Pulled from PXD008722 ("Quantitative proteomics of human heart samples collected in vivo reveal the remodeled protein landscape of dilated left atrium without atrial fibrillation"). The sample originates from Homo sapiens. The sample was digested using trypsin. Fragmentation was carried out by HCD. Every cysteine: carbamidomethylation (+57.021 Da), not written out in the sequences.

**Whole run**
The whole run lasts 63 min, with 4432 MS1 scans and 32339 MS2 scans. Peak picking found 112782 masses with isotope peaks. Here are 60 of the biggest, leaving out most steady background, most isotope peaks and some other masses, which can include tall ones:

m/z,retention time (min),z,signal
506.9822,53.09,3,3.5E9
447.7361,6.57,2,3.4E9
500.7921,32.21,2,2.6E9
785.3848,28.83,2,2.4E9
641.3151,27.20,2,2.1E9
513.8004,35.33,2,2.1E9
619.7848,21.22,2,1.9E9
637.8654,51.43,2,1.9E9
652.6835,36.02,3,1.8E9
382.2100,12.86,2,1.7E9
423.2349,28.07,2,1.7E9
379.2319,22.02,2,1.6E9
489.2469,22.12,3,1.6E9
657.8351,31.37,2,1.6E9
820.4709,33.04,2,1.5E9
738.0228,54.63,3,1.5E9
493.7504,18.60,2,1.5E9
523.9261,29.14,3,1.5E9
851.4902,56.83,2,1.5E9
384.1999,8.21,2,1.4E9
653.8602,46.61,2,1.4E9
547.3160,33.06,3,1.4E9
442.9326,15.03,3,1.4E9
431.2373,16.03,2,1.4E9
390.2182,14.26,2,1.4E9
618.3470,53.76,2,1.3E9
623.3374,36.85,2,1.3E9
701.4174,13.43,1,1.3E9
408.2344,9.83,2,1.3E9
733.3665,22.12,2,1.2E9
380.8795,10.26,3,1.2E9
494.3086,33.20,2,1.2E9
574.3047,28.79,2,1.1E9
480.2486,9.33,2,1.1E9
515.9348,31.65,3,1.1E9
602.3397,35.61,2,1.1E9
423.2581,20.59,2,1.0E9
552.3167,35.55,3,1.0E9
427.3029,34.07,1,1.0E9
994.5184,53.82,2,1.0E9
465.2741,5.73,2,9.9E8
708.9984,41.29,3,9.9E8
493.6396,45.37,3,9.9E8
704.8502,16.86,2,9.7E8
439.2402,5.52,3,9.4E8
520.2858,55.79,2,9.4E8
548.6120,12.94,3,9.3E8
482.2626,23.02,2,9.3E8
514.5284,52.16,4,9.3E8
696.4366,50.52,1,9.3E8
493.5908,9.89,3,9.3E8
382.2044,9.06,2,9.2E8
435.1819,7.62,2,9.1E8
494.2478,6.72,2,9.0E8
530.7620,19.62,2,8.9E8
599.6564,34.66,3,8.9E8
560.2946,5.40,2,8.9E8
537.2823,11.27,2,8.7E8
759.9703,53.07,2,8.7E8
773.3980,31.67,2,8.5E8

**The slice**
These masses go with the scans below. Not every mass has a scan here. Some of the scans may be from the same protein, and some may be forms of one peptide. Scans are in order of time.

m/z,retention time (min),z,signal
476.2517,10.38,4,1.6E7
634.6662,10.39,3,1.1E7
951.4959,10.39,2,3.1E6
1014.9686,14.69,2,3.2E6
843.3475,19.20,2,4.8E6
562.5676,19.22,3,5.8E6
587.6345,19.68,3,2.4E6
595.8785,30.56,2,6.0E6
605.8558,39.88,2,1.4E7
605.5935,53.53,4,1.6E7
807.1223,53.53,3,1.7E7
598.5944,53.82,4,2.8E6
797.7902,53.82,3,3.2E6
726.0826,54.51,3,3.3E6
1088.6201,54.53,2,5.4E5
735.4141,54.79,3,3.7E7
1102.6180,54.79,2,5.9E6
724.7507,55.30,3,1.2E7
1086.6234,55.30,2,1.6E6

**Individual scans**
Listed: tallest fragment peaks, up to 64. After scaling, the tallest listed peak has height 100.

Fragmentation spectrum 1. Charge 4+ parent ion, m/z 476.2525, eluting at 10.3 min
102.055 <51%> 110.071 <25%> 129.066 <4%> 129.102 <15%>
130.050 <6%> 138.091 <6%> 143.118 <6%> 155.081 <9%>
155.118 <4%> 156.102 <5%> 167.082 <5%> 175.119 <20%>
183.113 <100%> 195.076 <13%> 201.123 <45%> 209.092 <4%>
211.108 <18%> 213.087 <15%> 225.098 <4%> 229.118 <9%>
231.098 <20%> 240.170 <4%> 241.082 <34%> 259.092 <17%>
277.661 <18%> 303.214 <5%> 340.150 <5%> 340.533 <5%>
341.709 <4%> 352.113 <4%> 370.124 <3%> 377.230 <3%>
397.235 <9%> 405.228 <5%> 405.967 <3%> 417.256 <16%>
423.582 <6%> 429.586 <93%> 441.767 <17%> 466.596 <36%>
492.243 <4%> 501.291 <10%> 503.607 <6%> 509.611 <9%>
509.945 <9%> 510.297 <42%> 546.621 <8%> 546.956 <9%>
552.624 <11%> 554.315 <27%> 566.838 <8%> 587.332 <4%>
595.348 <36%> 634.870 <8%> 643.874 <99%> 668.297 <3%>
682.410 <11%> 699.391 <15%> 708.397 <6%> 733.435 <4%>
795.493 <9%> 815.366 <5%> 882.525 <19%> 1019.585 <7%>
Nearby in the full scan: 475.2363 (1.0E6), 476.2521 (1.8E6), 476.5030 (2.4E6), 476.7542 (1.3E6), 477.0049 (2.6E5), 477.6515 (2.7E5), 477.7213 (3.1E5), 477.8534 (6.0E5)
Possible peptides:
1. EVEEEPGIHSLKHNKR (confident)
Source protein: Hypoxia up-regulated protein 1 (HYOU1, Q9Y4L1)
Peaks accounted for: y(11)(2+) at 643.874 | y(11)(3+) at 429.586 | a(1) at 102.055 | a(2) at 201.123 | y(8)(2+) at 510.297 | y(10)(2+) at 595.348 | internal EE-H2O at 241.082 | y(4) at 554.315 | immonium H at 110.071 | internal EE-CO at 231.098 | y(1) at 175.119 | y(7) at 882.525 | b(2)-H2O at 211.108 | y(4)(2+) at 277.661 | y(7)(2+) at 441.767 | internal EE at 259.092 | y(3) at 417.256 | y(12)-H2O(2+) at 699.391 | y(5) at 682.410 | y(8)-H2O(2+) at 501.291 | internal PG at 155.081 | y(10)(3+) at 397.235 | y(6) at 795.493 | b(2) at 229.118 | y(11)-H2O(2+) at 634.870 | y(9)(2+) at 566.838 | y(8) at 1019.585 | y(12)(2+) at 708.397 | b(3)-H2O at 340.150 | y(8)(3+) at 340.533 | y(2) at 303.214 | internal HS at 225.098 | y(5)(2+) at 341.709

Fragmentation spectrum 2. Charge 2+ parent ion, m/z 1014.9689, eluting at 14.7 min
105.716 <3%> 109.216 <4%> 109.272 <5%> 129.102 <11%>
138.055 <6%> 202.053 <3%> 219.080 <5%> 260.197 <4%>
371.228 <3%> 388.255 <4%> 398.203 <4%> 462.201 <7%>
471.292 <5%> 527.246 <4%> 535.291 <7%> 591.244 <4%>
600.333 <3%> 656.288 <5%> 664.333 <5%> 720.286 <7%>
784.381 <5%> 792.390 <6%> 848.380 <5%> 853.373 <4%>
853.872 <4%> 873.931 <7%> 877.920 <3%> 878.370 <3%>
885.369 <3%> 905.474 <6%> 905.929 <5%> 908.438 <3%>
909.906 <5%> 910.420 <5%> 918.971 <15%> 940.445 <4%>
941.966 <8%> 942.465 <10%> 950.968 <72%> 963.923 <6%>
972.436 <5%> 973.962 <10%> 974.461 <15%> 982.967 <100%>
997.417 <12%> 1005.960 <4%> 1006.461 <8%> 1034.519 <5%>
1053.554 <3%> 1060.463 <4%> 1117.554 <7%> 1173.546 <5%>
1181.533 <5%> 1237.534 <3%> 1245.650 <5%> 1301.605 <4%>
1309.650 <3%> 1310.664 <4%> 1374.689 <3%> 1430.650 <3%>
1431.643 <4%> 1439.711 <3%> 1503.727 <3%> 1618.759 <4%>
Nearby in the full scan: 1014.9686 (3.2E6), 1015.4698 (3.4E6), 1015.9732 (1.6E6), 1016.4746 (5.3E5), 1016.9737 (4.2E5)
Possible peptides:
1. AM[Oxidation]KDEEKM[Dioxidation]ELQEMQLK (doubtful)
2. AM[Oxidation]KDEEKMELQEM[Dioxidation]QLK (doubtful)
3. AM[Oxidation]KDEEKMEIQEM[Dioxidation]QLK (doubtful)
Source protein: Tropomyosin beta chain (TPM2, P07951) (or a close relative), if the peptide is right
Peaks accounted for (best match): prec-CH4SO(2+) at 982.967 | y(1)-H2O at 129.102 | prec-NH3(2+) at 1006.461 | b(4) at 462.201 | b(6) at 720.286 | b(2) at 219.080 | y(14)(2+) at 905.929 | b(6)-CH4SO at 656.288 | b(7)-CH4SO at 784.381 | b(7) at 848.380 | b(5) at 591.244 | y(2) at 260.197 | b(5)-CH4SO at 527.246 | y(3) at 388.255 | b(4)-CH4SO at 398.203 | prec-H2O(2+) at 1005.960 | y(10) M+1 at 1310.664 | y(10) at 1309.650 | b(14)(2+) at 885.369 | y(3)-NH3 at 371.228

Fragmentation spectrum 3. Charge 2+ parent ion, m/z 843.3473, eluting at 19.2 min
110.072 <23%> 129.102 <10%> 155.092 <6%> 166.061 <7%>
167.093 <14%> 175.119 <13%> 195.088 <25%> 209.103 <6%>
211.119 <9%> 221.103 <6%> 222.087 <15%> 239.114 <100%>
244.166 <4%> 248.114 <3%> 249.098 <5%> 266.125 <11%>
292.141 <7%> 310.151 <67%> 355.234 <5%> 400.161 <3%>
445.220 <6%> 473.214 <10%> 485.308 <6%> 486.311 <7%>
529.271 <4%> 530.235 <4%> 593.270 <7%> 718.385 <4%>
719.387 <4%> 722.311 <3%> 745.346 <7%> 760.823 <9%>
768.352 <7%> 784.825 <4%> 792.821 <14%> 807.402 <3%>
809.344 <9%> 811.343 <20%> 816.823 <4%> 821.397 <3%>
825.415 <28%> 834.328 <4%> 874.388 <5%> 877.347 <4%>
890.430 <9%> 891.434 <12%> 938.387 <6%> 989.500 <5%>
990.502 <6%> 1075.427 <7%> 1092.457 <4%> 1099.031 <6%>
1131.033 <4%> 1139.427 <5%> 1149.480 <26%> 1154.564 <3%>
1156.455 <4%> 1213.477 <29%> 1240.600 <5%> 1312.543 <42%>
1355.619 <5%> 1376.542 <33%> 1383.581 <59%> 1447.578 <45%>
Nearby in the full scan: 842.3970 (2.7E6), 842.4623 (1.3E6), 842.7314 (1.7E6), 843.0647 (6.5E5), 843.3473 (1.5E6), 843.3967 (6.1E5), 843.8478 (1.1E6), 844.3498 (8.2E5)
Possible peptides:
1. THAYGW[Dioxidation]ESEAAM[Oxidation]ER (fairly confident)
Source protein: Cysteine desulfurase (NFS1, Q9Y697)
Peaks accounted for: b(2) at 239.114 | b(3) at 310.151 | y(12)-CH4SO at 1383.581 | y(12) at 1447.578 | y(11)-CH4SO at 1312.543 | y(11) at 1376.542 | y(10) at 1213.477 | y(10)-CH4SO at 1149.480 | immonium H at 110.072 | prec-CH4SO(2+) at 811.343 | y(13)(2+) at 792.821 | y(1) at 175.119 | b(4) at 473.214 | a(2) at 211.119 | y(13)-CH4SO(2+) at 760.823 | y(7) at 809.344 | b(3)-H2O at 292.141 | y(7)-CH4SO at 745.346 | y(5) at 593.270 | y(8) at 938.387 | a(4) at 445.220 | b(2)-H2O at 221.103 | internal HA at 209.103 | y(9)-NH3 at 1139.427 | y(8)-CH4SO at 874.388 | y(5)-CH4SO at 529.271 | y(9) at 1156.455 | b(7) at 877.347 | y(9)-CH4SO at 1092.457 | b(5) at 530.235 | y(6) at 722.311

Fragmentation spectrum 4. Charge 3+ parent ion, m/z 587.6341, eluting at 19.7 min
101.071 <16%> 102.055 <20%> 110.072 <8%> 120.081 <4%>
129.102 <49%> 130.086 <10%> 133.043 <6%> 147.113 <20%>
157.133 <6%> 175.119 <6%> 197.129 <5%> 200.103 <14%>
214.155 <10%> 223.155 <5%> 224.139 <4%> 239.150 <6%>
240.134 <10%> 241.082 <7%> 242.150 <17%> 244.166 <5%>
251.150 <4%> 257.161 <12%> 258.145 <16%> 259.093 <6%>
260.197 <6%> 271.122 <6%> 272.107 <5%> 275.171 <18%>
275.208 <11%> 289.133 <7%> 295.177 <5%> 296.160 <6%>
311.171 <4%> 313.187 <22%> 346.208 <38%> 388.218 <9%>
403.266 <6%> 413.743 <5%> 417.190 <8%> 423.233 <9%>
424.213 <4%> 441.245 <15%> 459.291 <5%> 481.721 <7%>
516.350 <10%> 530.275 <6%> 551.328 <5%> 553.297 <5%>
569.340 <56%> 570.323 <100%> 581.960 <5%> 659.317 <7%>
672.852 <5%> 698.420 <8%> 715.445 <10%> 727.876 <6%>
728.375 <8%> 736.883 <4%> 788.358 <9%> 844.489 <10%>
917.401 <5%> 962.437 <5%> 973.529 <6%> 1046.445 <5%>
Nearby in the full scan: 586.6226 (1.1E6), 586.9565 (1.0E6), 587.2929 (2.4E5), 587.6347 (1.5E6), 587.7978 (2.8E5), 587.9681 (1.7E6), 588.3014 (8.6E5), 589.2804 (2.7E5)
Possible peptides:
1. CKQLEEEQ[Deamidated]QALQKK (confident)
Source protein: Tropomyosin beta chain (TPM2, P07951)
Peaks accounted for: y(1)-H2O at 129.102 | internal QAL at 313.187 | immonium E at 102.055 | y(1) at 147.113 | immonium Q at 101.071 | internal QALQ at 441.245 | y(2) at 275.208 | y(1)-NH3 at 130.086 | y(4) at 516.350 | y(7) at 844.489 | y(6) at 715.445 | b(6) at 788.358 | y(6)-NH3 at 698.420 | y(12)-NH3(2+) at 728.375 | b(3) at 417.190 | b(2) at 289.133 | b(5) at 659.317 | b(4) at 530.275 | a(1) at 133.043 | y(12)-H2O(2+) at 727.876 | y(3) at 403.266 | b(2)-H2O at 271.122 | y(8) at 973.529 | b(7) at 917.401 | b(8) at 1046.445 | prec-NH3(3+) at 581.960 | y(11)(2+) at 672.852 | b(2)-NH3 at 272.107 | y(12)(2+) at 736.883

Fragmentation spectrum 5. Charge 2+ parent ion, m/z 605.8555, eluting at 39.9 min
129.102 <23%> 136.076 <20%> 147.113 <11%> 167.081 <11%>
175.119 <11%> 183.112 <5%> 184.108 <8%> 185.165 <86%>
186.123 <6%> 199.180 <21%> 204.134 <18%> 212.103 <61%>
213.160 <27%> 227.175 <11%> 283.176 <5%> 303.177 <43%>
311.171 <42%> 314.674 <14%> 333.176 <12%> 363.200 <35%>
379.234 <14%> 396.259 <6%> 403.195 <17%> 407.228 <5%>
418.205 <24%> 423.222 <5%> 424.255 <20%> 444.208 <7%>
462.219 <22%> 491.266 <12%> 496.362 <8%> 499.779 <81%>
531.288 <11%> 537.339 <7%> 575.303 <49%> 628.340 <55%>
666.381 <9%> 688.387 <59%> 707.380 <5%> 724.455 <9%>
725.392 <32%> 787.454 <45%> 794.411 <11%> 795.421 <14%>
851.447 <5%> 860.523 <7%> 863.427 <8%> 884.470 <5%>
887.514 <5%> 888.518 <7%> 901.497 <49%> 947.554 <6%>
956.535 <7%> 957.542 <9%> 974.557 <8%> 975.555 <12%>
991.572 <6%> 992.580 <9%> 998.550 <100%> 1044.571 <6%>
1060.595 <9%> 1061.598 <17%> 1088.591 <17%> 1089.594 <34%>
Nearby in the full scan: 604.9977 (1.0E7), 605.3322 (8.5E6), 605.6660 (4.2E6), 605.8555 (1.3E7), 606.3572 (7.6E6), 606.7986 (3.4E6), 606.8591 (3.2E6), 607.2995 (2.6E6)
Possible peptides:
1. IVPNVLLEQ[Deamidated]GK (confident)
Source protein: Citrate synthase, mitochondrial (CS, O75390)
Peaks accounted for: y(9) at 998.550 | a(2) at 185.165 | y(9)(2+) at 499.779 | internal PN at 212.103 | y(6) at 688.387 | y(8) at 901.497 | y(5) at 575.303 | y(7) at 787.454 | internal VPN at 311.171 | b(2) at 213.160 | y(1)-H2O at 129.102 | y(4) at 462.219 | internal LL-CO at 199.180 | b(4) at 424.255 | y(2) at 204.134 | y(9)-NH3(2+) at 491.266 | y(3) at 333.176 | internal LL at 227.175 | y(1) at 147.113 | internal PNVLLE at 666.381 | internal PN-CO at 184.108 | y(4)-H2O at 444.208 | internal PNVLL at 537.339 | b(8)-H2O at 860.523 | a(4) at 396.259 | y(2)-H2O at 186.123 | b(4)-NH3 at 407.228 | y(8)-NH3 at 884.470

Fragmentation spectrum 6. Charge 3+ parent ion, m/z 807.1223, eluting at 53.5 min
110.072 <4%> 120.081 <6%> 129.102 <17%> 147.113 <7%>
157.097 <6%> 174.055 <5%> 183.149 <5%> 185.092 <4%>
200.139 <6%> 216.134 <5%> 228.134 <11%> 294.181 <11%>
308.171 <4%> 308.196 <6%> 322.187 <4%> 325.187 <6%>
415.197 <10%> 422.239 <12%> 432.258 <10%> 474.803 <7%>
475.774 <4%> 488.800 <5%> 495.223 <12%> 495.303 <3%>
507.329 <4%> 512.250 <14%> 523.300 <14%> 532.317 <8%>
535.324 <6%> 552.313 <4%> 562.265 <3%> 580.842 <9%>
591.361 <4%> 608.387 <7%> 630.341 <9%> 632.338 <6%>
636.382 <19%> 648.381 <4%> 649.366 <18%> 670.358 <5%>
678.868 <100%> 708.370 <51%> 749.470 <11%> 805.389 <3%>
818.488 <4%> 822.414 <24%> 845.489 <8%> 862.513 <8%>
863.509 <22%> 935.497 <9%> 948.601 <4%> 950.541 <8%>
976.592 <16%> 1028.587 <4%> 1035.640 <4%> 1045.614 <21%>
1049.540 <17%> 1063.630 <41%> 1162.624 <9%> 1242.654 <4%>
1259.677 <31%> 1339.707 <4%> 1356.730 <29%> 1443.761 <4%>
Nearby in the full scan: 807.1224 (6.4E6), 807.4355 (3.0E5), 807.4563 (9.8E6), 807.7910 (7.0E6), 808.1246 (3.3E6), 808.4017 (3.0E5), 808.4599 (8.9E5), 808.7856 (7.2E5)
Possible peptides:
1. SKVAHILNISPPLNLNPVW[Dioxidation]FK (fairly confident)
Source protein: Hydroxysteroid dehydrogenase-like protein 2 (HSDL2, Q6YN16)
Peaks accounted for: y(11)(2+) at 678.868 | y(5) at 708.370 | b(10) at 1063.630 | y(10) at 1259.677 | y(11) at 1356.730 | y(6) at 822.414 | b(8) at 863.509 | b(10)-H2O at 1045.614 | b(6) at 636.382 | internal PPLNLN at 649.366 | y(8) at 1049.540 | y(1)-H2O at 129.102 | b(9) at 976.592 | y(3) at 512.250 | b(5) at 523.300 | y(3)-NH3 at 495.223 | internal PPLN at 422.239 | b(7) at 749.470 | internal LN at 228.134 | y(2) at 294.181 | b(8)(2+) at 432.258 | internal PVW[Dioxidation] at 415.197 | y(7) at 935.497 | b(11)(2+) at 580.842 | y(10)(2+) at 630.341 | y(9) at 1162.624 | b(10)(2+) at 532.317 | y(1) at 147.113 | a(6) at 608.387 | internal SP-CO at 157.097 | immonium F at 120.081 | internal PPLNL at 535.324 | internal LN-CO at 200.139 | internal PLN at 325.187 | internal PPL at 308.196 | b(2) at 216.134 | y(11)-NH3(2+) at 670.358 | b(9)(2+) at 488.800 | internal PLNLN at 552.313 | y(12) at 1443.761 | y(11)-NH3 at 1339.707 | y(10)-NH3 at 1242.654 | internal SP at 185.092 | immonium H at 110.072 | internal AHI at 322.187 | internal VAH at 308.171 | a(9) at 948.601 | internal PVW[Dioxidation]F at 562.265 | a(5) at 495.303 | y(6)-NH3 at 805.389

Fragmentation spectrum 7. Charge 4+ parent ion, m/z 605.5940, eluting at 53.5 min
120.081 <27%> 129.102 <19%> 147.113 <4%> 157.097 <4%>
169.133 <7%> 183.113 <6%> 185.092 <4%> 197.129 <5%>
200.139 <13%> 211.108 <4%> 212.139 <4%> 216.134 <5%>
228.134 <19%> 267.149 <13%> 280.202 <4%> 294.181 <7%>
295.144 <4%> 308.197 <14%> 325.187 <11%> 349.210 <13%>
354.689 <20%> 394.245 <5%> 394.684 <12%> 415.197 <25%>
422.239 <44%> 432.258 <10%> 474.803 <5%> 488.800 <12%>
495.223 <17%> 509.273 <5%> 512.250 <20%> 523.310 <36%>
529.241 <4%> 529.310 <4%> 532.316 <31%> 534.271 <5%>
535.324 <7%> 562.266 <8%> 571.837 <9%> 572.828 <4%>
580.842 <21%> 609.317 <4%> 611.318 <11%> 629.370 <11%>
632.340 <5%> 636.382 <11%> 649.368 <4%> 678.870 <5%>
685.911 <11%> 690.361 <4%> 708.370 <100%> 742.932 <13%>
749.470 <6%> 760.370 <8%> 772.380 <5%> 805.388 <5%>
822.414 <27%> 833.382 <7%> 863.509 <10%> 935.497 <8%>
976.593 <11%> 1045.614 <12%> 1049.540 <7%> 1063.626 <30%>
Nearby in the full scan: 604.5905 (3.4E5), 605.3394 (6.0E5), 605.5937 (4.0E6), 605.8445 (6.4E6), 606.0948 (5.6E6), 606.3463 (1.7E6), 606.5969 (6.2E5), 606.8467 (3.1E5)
The same neutral mass as scan 6, in a different charge state and at about the same time. Shared peaks include scan 6's y(1), y(2), y(3), y(5), y(6), y(7), y(8) and y(11)(2+).
Possible peptides:
1. SKVAHILNISPPLNLNPVW[Dioxidation]FK (fairly confident)
Source protein: Hydroxysteroid dehydrogenase-like protein 2 (HSDL2, Q6YN16)
Peaks accounted for: y(5) at 708.370 | internal PPLN at 422.239 | b(10)-H2O(2+) at 523.310 | b(10)(2+) at 532.316 | b(10) at 1063.626 | immonium F at 120.081 | y(6) at 822.414 | internal PVW[Dioxidation] at 415.197 | b(11)(2+) at 580.842 | y(5)(2+) at 354.689 | y(3) at 512.250 | y(1)-H2O at 129.102 | internal LN at 228.134 | y(3)-NH3 at 495.223 | internal PPL at 308.197 | internal LN-CO at 200.139 | b(14)(2+) at 742.932 | b(10)-H2O at 1045.614 | b(9)(2+) at 488.800 | b(6) at 636.382 | y(4) at 611.318 | b(9) at 976.593 | b(12)(2+) at 629.370 | internal PLN at 325.187 | b(13)(2+) at 685.911 | b(8) at 863.509 | b(8)(2+) at 432.258 | b(11)-H2O(2+) at 571.837 | internal PVW[Dioxidation]F at 562.266 | y(7) at 935.497 | y(2) at 294.181 | internal PV-CO at 169.133 | internal PPLNL at 535.324 | y(8) at 1049.540 | b(7) at 749.470 | internal PV at 197.129 | b(2) at 216.134 | y(11)(2+) at 678.870 | y(6)-NH3 at 805.388 | internal SP-CO at 157.097 | internal SP at 185.092 | y(1) at 147.113 | internal PPLNLN at 649.368 | internal NPVW[Dioxidation] at 529.241

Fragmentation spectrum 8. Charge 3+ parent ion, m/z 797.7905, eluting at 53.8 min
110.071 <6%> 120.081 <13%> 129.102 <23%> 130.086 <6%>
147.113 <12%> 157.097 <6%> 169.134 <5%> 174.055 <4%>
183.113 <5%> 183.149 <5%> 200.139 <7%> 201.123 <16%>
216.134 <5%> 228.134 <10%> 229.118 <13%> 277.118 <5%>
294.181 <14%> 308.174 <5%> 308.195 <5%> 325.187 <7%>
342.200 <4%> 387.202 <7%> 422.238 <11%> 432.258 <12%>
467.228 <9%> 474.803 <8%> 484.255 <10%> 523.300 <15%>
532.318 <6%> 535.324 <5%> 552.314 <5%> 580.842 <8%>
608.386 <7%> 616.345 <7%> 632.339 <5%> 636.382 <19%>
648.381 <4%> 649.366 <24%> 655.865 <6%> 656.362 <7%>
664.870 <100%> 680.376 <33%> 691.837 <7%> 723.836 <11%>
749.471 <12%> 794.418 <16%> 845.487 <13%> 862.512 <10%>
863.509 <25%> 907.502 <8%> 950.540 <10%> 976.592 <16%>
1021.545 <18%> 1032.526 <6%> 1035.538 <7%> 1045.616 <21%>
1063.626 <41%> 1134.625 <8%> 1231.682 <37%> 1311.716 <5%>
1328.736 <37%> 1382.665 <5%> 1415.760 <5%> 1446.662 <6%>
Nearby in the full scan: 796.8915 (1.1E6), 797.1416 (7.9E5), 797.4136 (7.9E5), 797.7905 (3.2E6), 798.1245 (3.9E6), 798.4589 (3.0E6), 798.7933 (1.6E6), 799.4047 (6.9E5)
Compared with scan 6, the neutral mass is about 28.00 Da lighter. Recurring here: that scan's b(8), b(8)(2+), b(9), b(10), b(10)(2+), b(11)(2+), y(1) and y(2). Moved by the same mass: scan 6's y(3) to 484.255, y(5) to 680.376, y(6) to 794.418, y(7) to 907.502, y(8) to 1021.545.
Possible peptides:
1. SKVAHILNISPPLNLNPVW[Trp->Kynurenin]FK (fairly confident)
Source protein: Hydroxysteroid dehydrogenase-like protein 2 (HSDL2, Q6YN16)
Peaks accounted for: y(11)(2+) at 664.870 | b(10) at 1063.626 | y(11) at 1328.736 | y(10) at 1231.682 | y(5) at 680.376 | b(8) at 863.509 | internal PPLNLN at 649.366 | y(1)-H2O at 129.102 | b(10)-H2O at 1045.616 | b(6) at 636.382 | y(8) at 1021.545 | internal IS at 201.123 | y(6) at 794.418 | b(9) at 976.592 | b(5) at 523.300 | y(2) at 294.181 | immonium F at 120.081 | b(7) at 749.471 | b(8)(2+) at 432.258 | y(1) at 147.113 | internal PPLN at 422.238 | internal LN at 228.134 | y(3) at 484.255 | y(3)-NH3 at 467.228 | b(11)(2+) at 580.842 | y(9) at 1134.625 | y(7) at 907.502 | internal PLN at 325.187 | y(10)(2+) at 616.345 | internal LN-CO at 200.139 | internal PVW[Trp->Kynurenin] at 387.202 | a(6) at 608.386 | y(11)-NH3(2+) at 656.362 | y(1)-NH3 at 130.086 | immonium H at 110.071 | b(10)(2+) at 532.318 | internal IS-H2O at 183.113 | internal PPLNL at 535.324 | b(2) at 216.134 | y(12) at 1415.760 | internal PPL at 308.195 | internal PLNLN at 552.314 | y(11)-NH3 at 1311.716

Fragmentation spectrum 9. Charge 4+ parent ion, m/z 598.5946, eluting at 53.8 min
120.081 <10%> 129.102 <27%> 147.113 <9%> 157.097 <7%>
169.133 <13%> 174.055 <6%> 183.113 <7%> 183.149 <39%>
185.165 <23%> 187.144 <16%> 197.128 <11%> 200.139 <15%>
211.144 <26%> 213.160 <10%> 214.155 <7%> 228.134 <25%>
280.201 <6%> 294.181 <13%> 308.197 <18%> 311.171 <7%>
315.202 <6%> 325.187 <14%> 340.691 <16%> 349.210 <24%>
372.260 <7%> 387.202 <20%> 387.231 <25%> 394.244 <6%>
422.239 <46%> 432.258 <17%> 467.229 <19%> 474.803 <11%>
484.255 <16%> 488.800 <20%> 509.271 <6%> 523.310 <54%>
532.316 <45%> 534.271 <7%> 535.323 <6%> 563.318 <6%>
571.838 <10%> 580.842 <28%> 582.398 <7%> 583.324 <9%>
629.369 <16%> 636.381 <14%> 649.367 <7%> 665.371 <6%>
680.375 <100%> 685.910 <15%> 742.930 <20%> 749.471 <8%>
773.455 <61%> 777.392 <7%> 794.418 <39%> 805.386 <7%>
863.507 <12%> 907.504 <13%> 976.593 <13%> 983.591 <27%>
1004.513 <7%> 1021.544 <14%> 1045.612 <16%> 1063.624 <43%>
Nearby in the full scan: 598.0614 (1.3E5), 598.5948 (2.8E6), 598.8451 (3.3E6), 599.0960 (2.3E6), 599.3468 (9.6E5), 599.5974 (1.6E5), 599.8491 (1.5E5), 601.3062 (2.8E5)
Same neutral mass as scan 8, at another charge and at about the same time. The peaks in common include scan 8's b(11)(2+), y(1), y(2), y(3), y(5), y(6), y(7) and y(8).
Possible peptides:
1. SKVAHILNISPPLNLNPVW[Trp->Kynurenin]FK (fairly confident)
Source protein: Hydroxysteroid dehydrogenase-like protein 2 (HSDL2, Q6YN16)
Peaks accounted for: y(5) at 680.375 | b(10)-H2O(2+) at 523.310 | internal PPLN at 422.239 | b(10)(2+) at 532.316 | b(10) at 1063.624 | internal PL-CO at 183.149 | y(6) at 794.418 | b(11)(2+) at 580.842 | y(1)-H2O at 129.102 | internal PL at 211.144 | internal LN at 228.134 | b(9)(2+) at 488.800 | internal PVW[Trp->Kynurenin] at 387.202 | b(14)(2+) at 742.930 | y(3)-NH3 at 467.229 | internal PPL at 308.197 | b(8)(2+) at 432.258 | y(3) at 484.255 | b(10)-H2O at 1045.612 | y(5)(2+) at 340.691 | b(12)(2+) at 629.369 | b(13)(2+) at 685.910 | internal LN-CO at 200.139 | b(6) at 636.381 | y(8) at 1021.544 | internal PLN at 325.187 | y(7) at 907.504 | b(9) at 976.593 | y(2) at 294.181 | internal PV-CO at 169.133 | b(8) at 863.507 | internal PV at 197.128 | b(11)-H2O(2+) at 571.838 | immonium F at 120.081 | y(4) at 583.324 | y(1) at 147.113 | b(7) at 749.471 | y(6)-NH3 at 777.392 | y(8)-NH3 at 1004.513 | internal NPV at 311.171 | internal PVW[Trp->Kynurenin]F at 534.271 | internal PPLNLN at 649.367 | b(3) at 315.202 | internal PPLNL at 535.323

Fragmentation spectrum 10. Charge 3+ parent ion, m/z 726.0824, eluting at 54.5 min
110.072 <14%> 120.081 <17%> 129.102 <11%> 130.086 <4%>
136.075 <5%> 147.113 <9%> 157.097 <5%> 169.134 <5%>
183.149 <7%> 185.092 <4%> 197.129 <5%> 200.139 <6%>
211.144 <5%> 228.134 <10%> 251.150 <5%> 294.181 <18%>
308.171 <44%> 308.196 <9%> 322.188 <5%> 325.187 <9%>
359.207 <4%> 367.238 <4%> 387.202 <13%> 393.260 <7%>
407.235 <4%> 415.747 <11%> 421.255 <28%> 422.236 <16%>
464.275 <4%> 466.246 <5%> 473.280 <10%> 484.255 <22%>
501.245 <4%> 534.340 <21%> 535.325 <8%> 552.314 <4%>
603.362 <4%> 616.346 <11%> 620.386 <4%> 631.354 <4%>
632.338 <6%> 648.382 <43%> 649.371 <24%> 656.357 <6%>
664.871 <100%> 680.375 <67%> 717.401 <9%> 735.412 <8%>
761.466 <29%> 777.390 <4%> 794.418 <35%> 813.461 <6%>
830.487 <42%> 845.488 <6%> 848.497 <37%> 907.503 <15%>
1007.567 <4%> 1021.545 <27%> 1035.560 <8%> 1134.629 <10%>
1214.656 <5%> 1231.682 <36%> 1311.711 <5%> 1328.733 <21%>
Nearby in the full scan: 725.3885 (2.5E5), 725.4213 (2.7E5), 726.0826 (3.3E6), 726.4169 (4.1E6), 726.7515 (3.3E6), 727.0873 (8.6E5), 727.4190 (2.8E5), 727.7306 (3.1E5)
Compared with scan 9, the neutral mass is about 215.12 Da lighter. Recurring here: that scan's y(1), y(2), y(3), y(5), y(6), y(7) and y(8). Moved by the same mass: scan 9's b(6) to 421.255 (b(4) here), b(7) to 534.340 (b(5) here), b(8) to 648.382 (b(6) here), b(9) to 761.466 (b(7) here), b(10) to 848.497 (b(8) here).
Possible peptides:
1. VAHILNISPPLNLNPVW[Trp->Kynurenin]FK (fairly confident)
Source protein: Hydroxysteroid dehydrogenase-like protein 2 (HSDL2, Q6YN16)
Peaks accounted for: y(11)(2+) at 664.871 | y(5) at 680.375 | b(3) at 308.171 | b(6) at 648.382 | b(8)-H2O at 830.487 | b(8) at 848.497 | y(10) at 1231.682 | y(6) at 794.418 | b(7) at 761.466 | b(4) at 421.255 | y(8) at 1021.545 | internal PPLNLN at 649.371 | y(3) at 484.255 | y(11) at 1328.733 | b(5) at 534.340 | y(2) at 294.181 | immonium F at 120.081 | internal PPLN at 422.236 | y(7) at 907.503 | immonium H at 110.072 | internal PVW[Trp->Kynurenin] at 387.202 | b(8)-H2O(2+) at 415.747 | y(10)(2+) at 616.346 | y(1)-H2O at 129.102 | internal LN at 228.134 | b(9)(2+) at 473.280 | y(9) at 1134.629 | internal PPL at 308.196 | internal PLN at 325.187 | y(1) at 147.113 | internal PPLNL at 535.325 | a(4) at 393.260 | internal PL-CO at 183.149 | y(11)-NH3(2+) at 656.357 | internal LN-CO at 200.139 | internal PV at 197.129 | y(3)-H2O at 466.246 | internal PV-CO at 169.134 | internal HI at 251.150 | internal AHI at 322.188 | internal SP-CO at 157.097 | internal PL at 211.144 | y(10)-NH3 at 1214.656 | y(11)-NH3 at 1311.711 | a(6) at 620.386 | b(6)-NH3 at 631.354 | internal PLNLN at 552.314 | b(9)-H2O(2+) at 464.275 | internal SP at 185.092 | y(6)-NH3 at 777.390 | internal NPVW[Trp->Kynurenin] at 501.245 | y(1)-NH3 at 130.086

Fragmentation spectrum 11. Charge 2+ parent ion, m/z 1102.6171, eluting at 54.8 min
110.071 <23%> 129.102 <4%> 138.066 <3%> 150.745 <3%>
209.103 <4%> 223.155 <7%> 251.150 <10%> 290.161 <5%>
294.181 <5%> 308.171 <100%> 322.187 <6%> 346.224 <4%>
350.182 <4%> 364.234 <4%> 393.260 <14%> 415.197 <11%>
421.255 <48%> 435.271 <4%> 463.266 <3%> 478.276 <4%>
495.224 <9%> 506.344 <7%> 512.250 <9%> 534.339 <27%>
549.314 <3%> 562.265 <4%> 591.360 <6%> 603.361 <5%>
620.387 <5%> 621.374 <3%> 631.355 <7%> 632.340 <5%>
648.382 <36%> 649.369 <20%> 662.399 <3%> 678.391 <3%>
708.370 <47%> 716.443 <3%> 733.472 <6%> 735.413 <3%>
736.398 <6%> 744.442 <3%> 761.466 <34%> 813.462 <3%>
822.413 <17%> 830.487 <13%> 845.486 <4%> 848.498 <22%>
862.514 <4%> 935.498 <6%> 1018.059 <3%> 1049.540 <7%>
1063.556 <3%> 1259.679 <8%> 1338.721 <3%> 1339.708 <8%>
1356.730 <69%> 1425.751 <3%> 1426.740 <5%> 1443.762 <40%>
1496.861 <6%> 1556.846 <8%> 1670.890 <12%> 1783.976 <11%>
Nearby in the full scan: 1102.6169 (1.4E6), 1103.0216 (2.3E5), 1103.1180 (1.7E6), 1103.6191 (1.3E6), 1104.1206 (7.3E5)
Compared with scan 6, the neutral mass is about 215.13 Da lighter. The peaks in common include scan 6's y(3), y(5), y(6), y(7), y(8), y(10), y(11) and y(12). Moved by the same mass: that scan's b(5) to 308.171 (b(3) here), b(6) to 421.255 (b(4) here), b(7) to 534.339 (b(5) here), b(8) to 648.382 (b(6) here), b(9) to 761.466 (b(7) here).
Possible peptides:
1. VAHILNISPPLNLNPVW[Dioxidation]FK (fairly confident)
Source protein: Hydroxysteroid dehydrogenase-like protein 2 (HSDL2, Q6YN16)
Peaks accounted for: b(3) at 308.171 | y(11) at 1356.730 | b(4) at 421.255 | y(5) at 708.370 | y(12) at 1443.762 | b(6) at 648.382 | b(7) at 761.466 | b(5) at 534.339 | immonium H at 110.071 | b(8) at 848.498 | internal PPLNLN at 649.369 | y(6) at 822.413 | a(4) at 393.260 | b(8)-H2O at 830.487 | y(14) at 1670.890 | y(15) at 1783.976 | internal PVW[Dioxidation] at 415.197 | internal HI at 251.150 | y(3) at 512.250 | y(3)-NH3 at 495.224 | y(10) at 1259.679 | y(11)-NH3 at 1339.708 | y(13) at 1556.846 | a(5) at 506.344 | y(8) at 1049.540 | b(6)-NH3 at 631.355 | internal HI-CO at 223.155 | internal AHI at 322.187 | a(7) at 733.472 | y(7) at 935.498 | b(14) at 1496.861 | a(6) at 620.387 | y(12)-NH3 at 1426.740 | y(2) at 294.181 | b(3)-H2O at 290.161 | internal HILN at 478.276 | internal AHIL at 435.271 | internal AH at 209.103 | internal PVW[Dioxidation]F at 562.265 | y(1)-H2O at 129.102 | internal HIL at 364.234 | b(7)-NH3 at 744.442 | y(12)-H2O at 1425.751

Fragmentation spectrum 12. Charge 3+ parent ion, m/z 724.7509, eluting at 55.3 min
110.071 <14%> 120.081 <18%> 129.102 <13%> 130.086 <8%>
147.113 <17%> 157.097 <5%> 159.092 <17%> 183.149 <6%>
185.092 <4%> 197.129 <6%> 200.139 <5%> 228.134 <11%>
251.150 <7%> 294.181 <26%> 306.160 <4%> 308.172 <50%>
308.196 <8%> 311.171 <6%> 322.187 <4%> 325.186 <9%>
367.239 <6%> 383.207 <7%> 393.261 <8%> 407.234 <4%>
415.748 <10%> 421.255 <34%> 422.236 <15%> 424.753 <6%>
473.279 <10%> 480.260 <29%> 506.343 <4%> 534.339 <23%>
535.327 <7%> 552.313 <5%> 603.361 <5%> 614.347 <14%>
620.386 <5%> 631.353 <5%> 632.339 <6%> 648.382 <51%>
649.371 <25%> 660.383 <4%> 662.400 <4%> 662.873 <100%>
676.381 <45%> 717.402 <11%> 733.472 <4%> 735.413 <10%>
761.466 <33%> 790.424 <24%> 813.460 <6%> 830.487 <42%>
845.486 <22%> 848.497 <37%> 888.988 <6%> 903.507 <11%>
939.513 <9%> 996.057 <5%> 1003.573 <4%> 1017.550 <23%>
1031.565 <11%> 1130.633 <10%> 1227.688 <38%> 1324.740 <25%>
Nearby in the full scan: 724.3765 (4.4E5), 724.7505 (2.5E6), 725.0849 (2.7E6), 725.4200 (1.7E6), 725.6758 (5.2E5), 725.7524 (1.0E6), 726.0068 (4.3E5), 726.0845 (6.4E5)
Compared with scan 10, this peptide measures about 3.99 Da lighter. The peaks in common include that scan's b(4), b(5), b(6), b(7), b(8), b(9)(2+), y(1) and y(2). Shifted by that mass: that scan's y(3) to 480.260, y(5) to 676.381, y(6) to 790.424, y(7) to 903.507, y(8) to 1017.550.
Possible peptides:
1. VAHILNISPPLNLNPVWFK (confident)
Source protein: Hydroxysteroid dehydrogenase-like protein 2 (HSDL2, Q6YN16)
Peaks accounted for: y(11)(2+) at 662.873 | b(6) at 648.382 | b(3) at 308.172 | y(5) at 676.381 | b(8)-H2O at 830.487 | y(10) at 1227.688 | b(8) at 848.497 | b(4) at 421.255 | b(7) at 761.466 | y(3) at 480.260 | y(2) at 294.181 | internal PPLNLN at 649.371 | y(11) at 1324.740 | y(6) at 790.424 | b(5) at 534.339 | y(8) at 1017.550 | immonium F at 120.081 | y(1) at 147.113 | immonium W at 159.092 | internal PPLN at 422.236 | immonium H at 110.071 | y(10)(2+) at 614.347 | y(1)-H2O at 129.102 | y(7) at 903.507 | internal LN at 228.134 | b(8)-H2O(2+) at 415.748 | y(9) at 1130.633 | b(9)(2+) at 473.279 | internal PLN at 325.186 | a(4) at 393.261 | y(1)-NH3 at 130.086 | internal PPL at 308.196 | internal PVW at 383.207 | internal PPLNL at 535.327 | internal HI at 251.150 | b(8)(2+) at 424.753 | internal NPV at 311.171 | internal PV at 197.129 | internal SP-CO at 157.097 | internal PLNLN at 552.313 | b(6)-NH3 at 631.353 | internal LN-CO at 200.139 | a(6) at 620.386 | internal AHI at 322.187 | a(7) at 733.472 | internal SP at 185.092 | a(5) at 506.343

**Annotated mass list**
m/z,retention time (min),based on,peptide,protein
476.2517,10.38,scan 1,EVEEEPGIHSLKHNKR,HYOU1
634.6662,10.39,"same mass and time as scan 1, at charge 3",EVEEEPGIHSLKHNKR,HYOU1
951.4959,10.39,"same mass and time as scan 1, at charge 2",EVEEEPGIHSLKHNKR,HYOU1
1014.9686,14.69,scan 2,AM[Oxidation]KDEEKM[Dioxidation]ELQEMQLK (only a guess),"TPM2 (or a close relative), if the peptide is right"
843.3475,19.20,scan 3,THAYGW[Dioxidation]ESEAAM[Oxidation]ER,NFS1
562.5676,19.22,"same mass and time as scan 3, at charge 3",THAYGW[Dioxidation]ESEAAM[Oxidation]ER,NFS1
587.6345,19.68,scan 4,CKQLEEEQ[Deamidated]QALQKK,TPM2
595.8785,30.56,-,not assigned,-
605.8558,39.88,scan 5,IVPNVLLEQ[Deamidated]GK,CS
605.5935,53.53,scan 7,SKVAHILNISPPLNLNPVW[Dioxidation]FK,HSDL2
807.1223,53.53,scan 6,SKVAHILNISPPLNLNPVW[Dioxidation]FK,HSDL2
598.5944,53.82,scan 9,SKVAHILNISPPLNLNPVW[Trp->Kynurenin]FK,HSDL2
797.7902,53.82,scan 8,SKVAHILNISPPLNLNPVW[Trp->Kynurenin]FK,HSDL2
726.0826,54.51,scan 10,VAHILNISPPLNLNPVW[Trp->Kynurenin]FK,HSDL2
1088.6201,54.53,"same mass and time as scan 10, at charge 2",VAHILNISPPLNLNPVW[Trp->Kynurenin]FK,HSDL2
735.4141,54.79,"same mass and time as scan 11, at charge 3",VAHILNISPPLNLNPVW[Dioxidation]FK,HSDL2
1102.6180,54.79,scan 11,VAHILNISPPLNLNPVW[Dioxidation]FK,HSDL2
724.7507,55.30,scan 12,VAHILNISPPLNLNPVWFK,HSDL2
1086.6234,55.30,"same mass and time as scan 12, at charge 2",VAHILNISPPLNLNPVWFK,HSDL2

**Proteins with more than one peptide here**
- Scans 6, 7, 8, 9, 10, 11 and 12: 2 peptides of Hydroxysteroid dehydrogenase-like protein 2 (HSDL2, Q6YN16). These scans cover residues 143-163 of its 418 residues.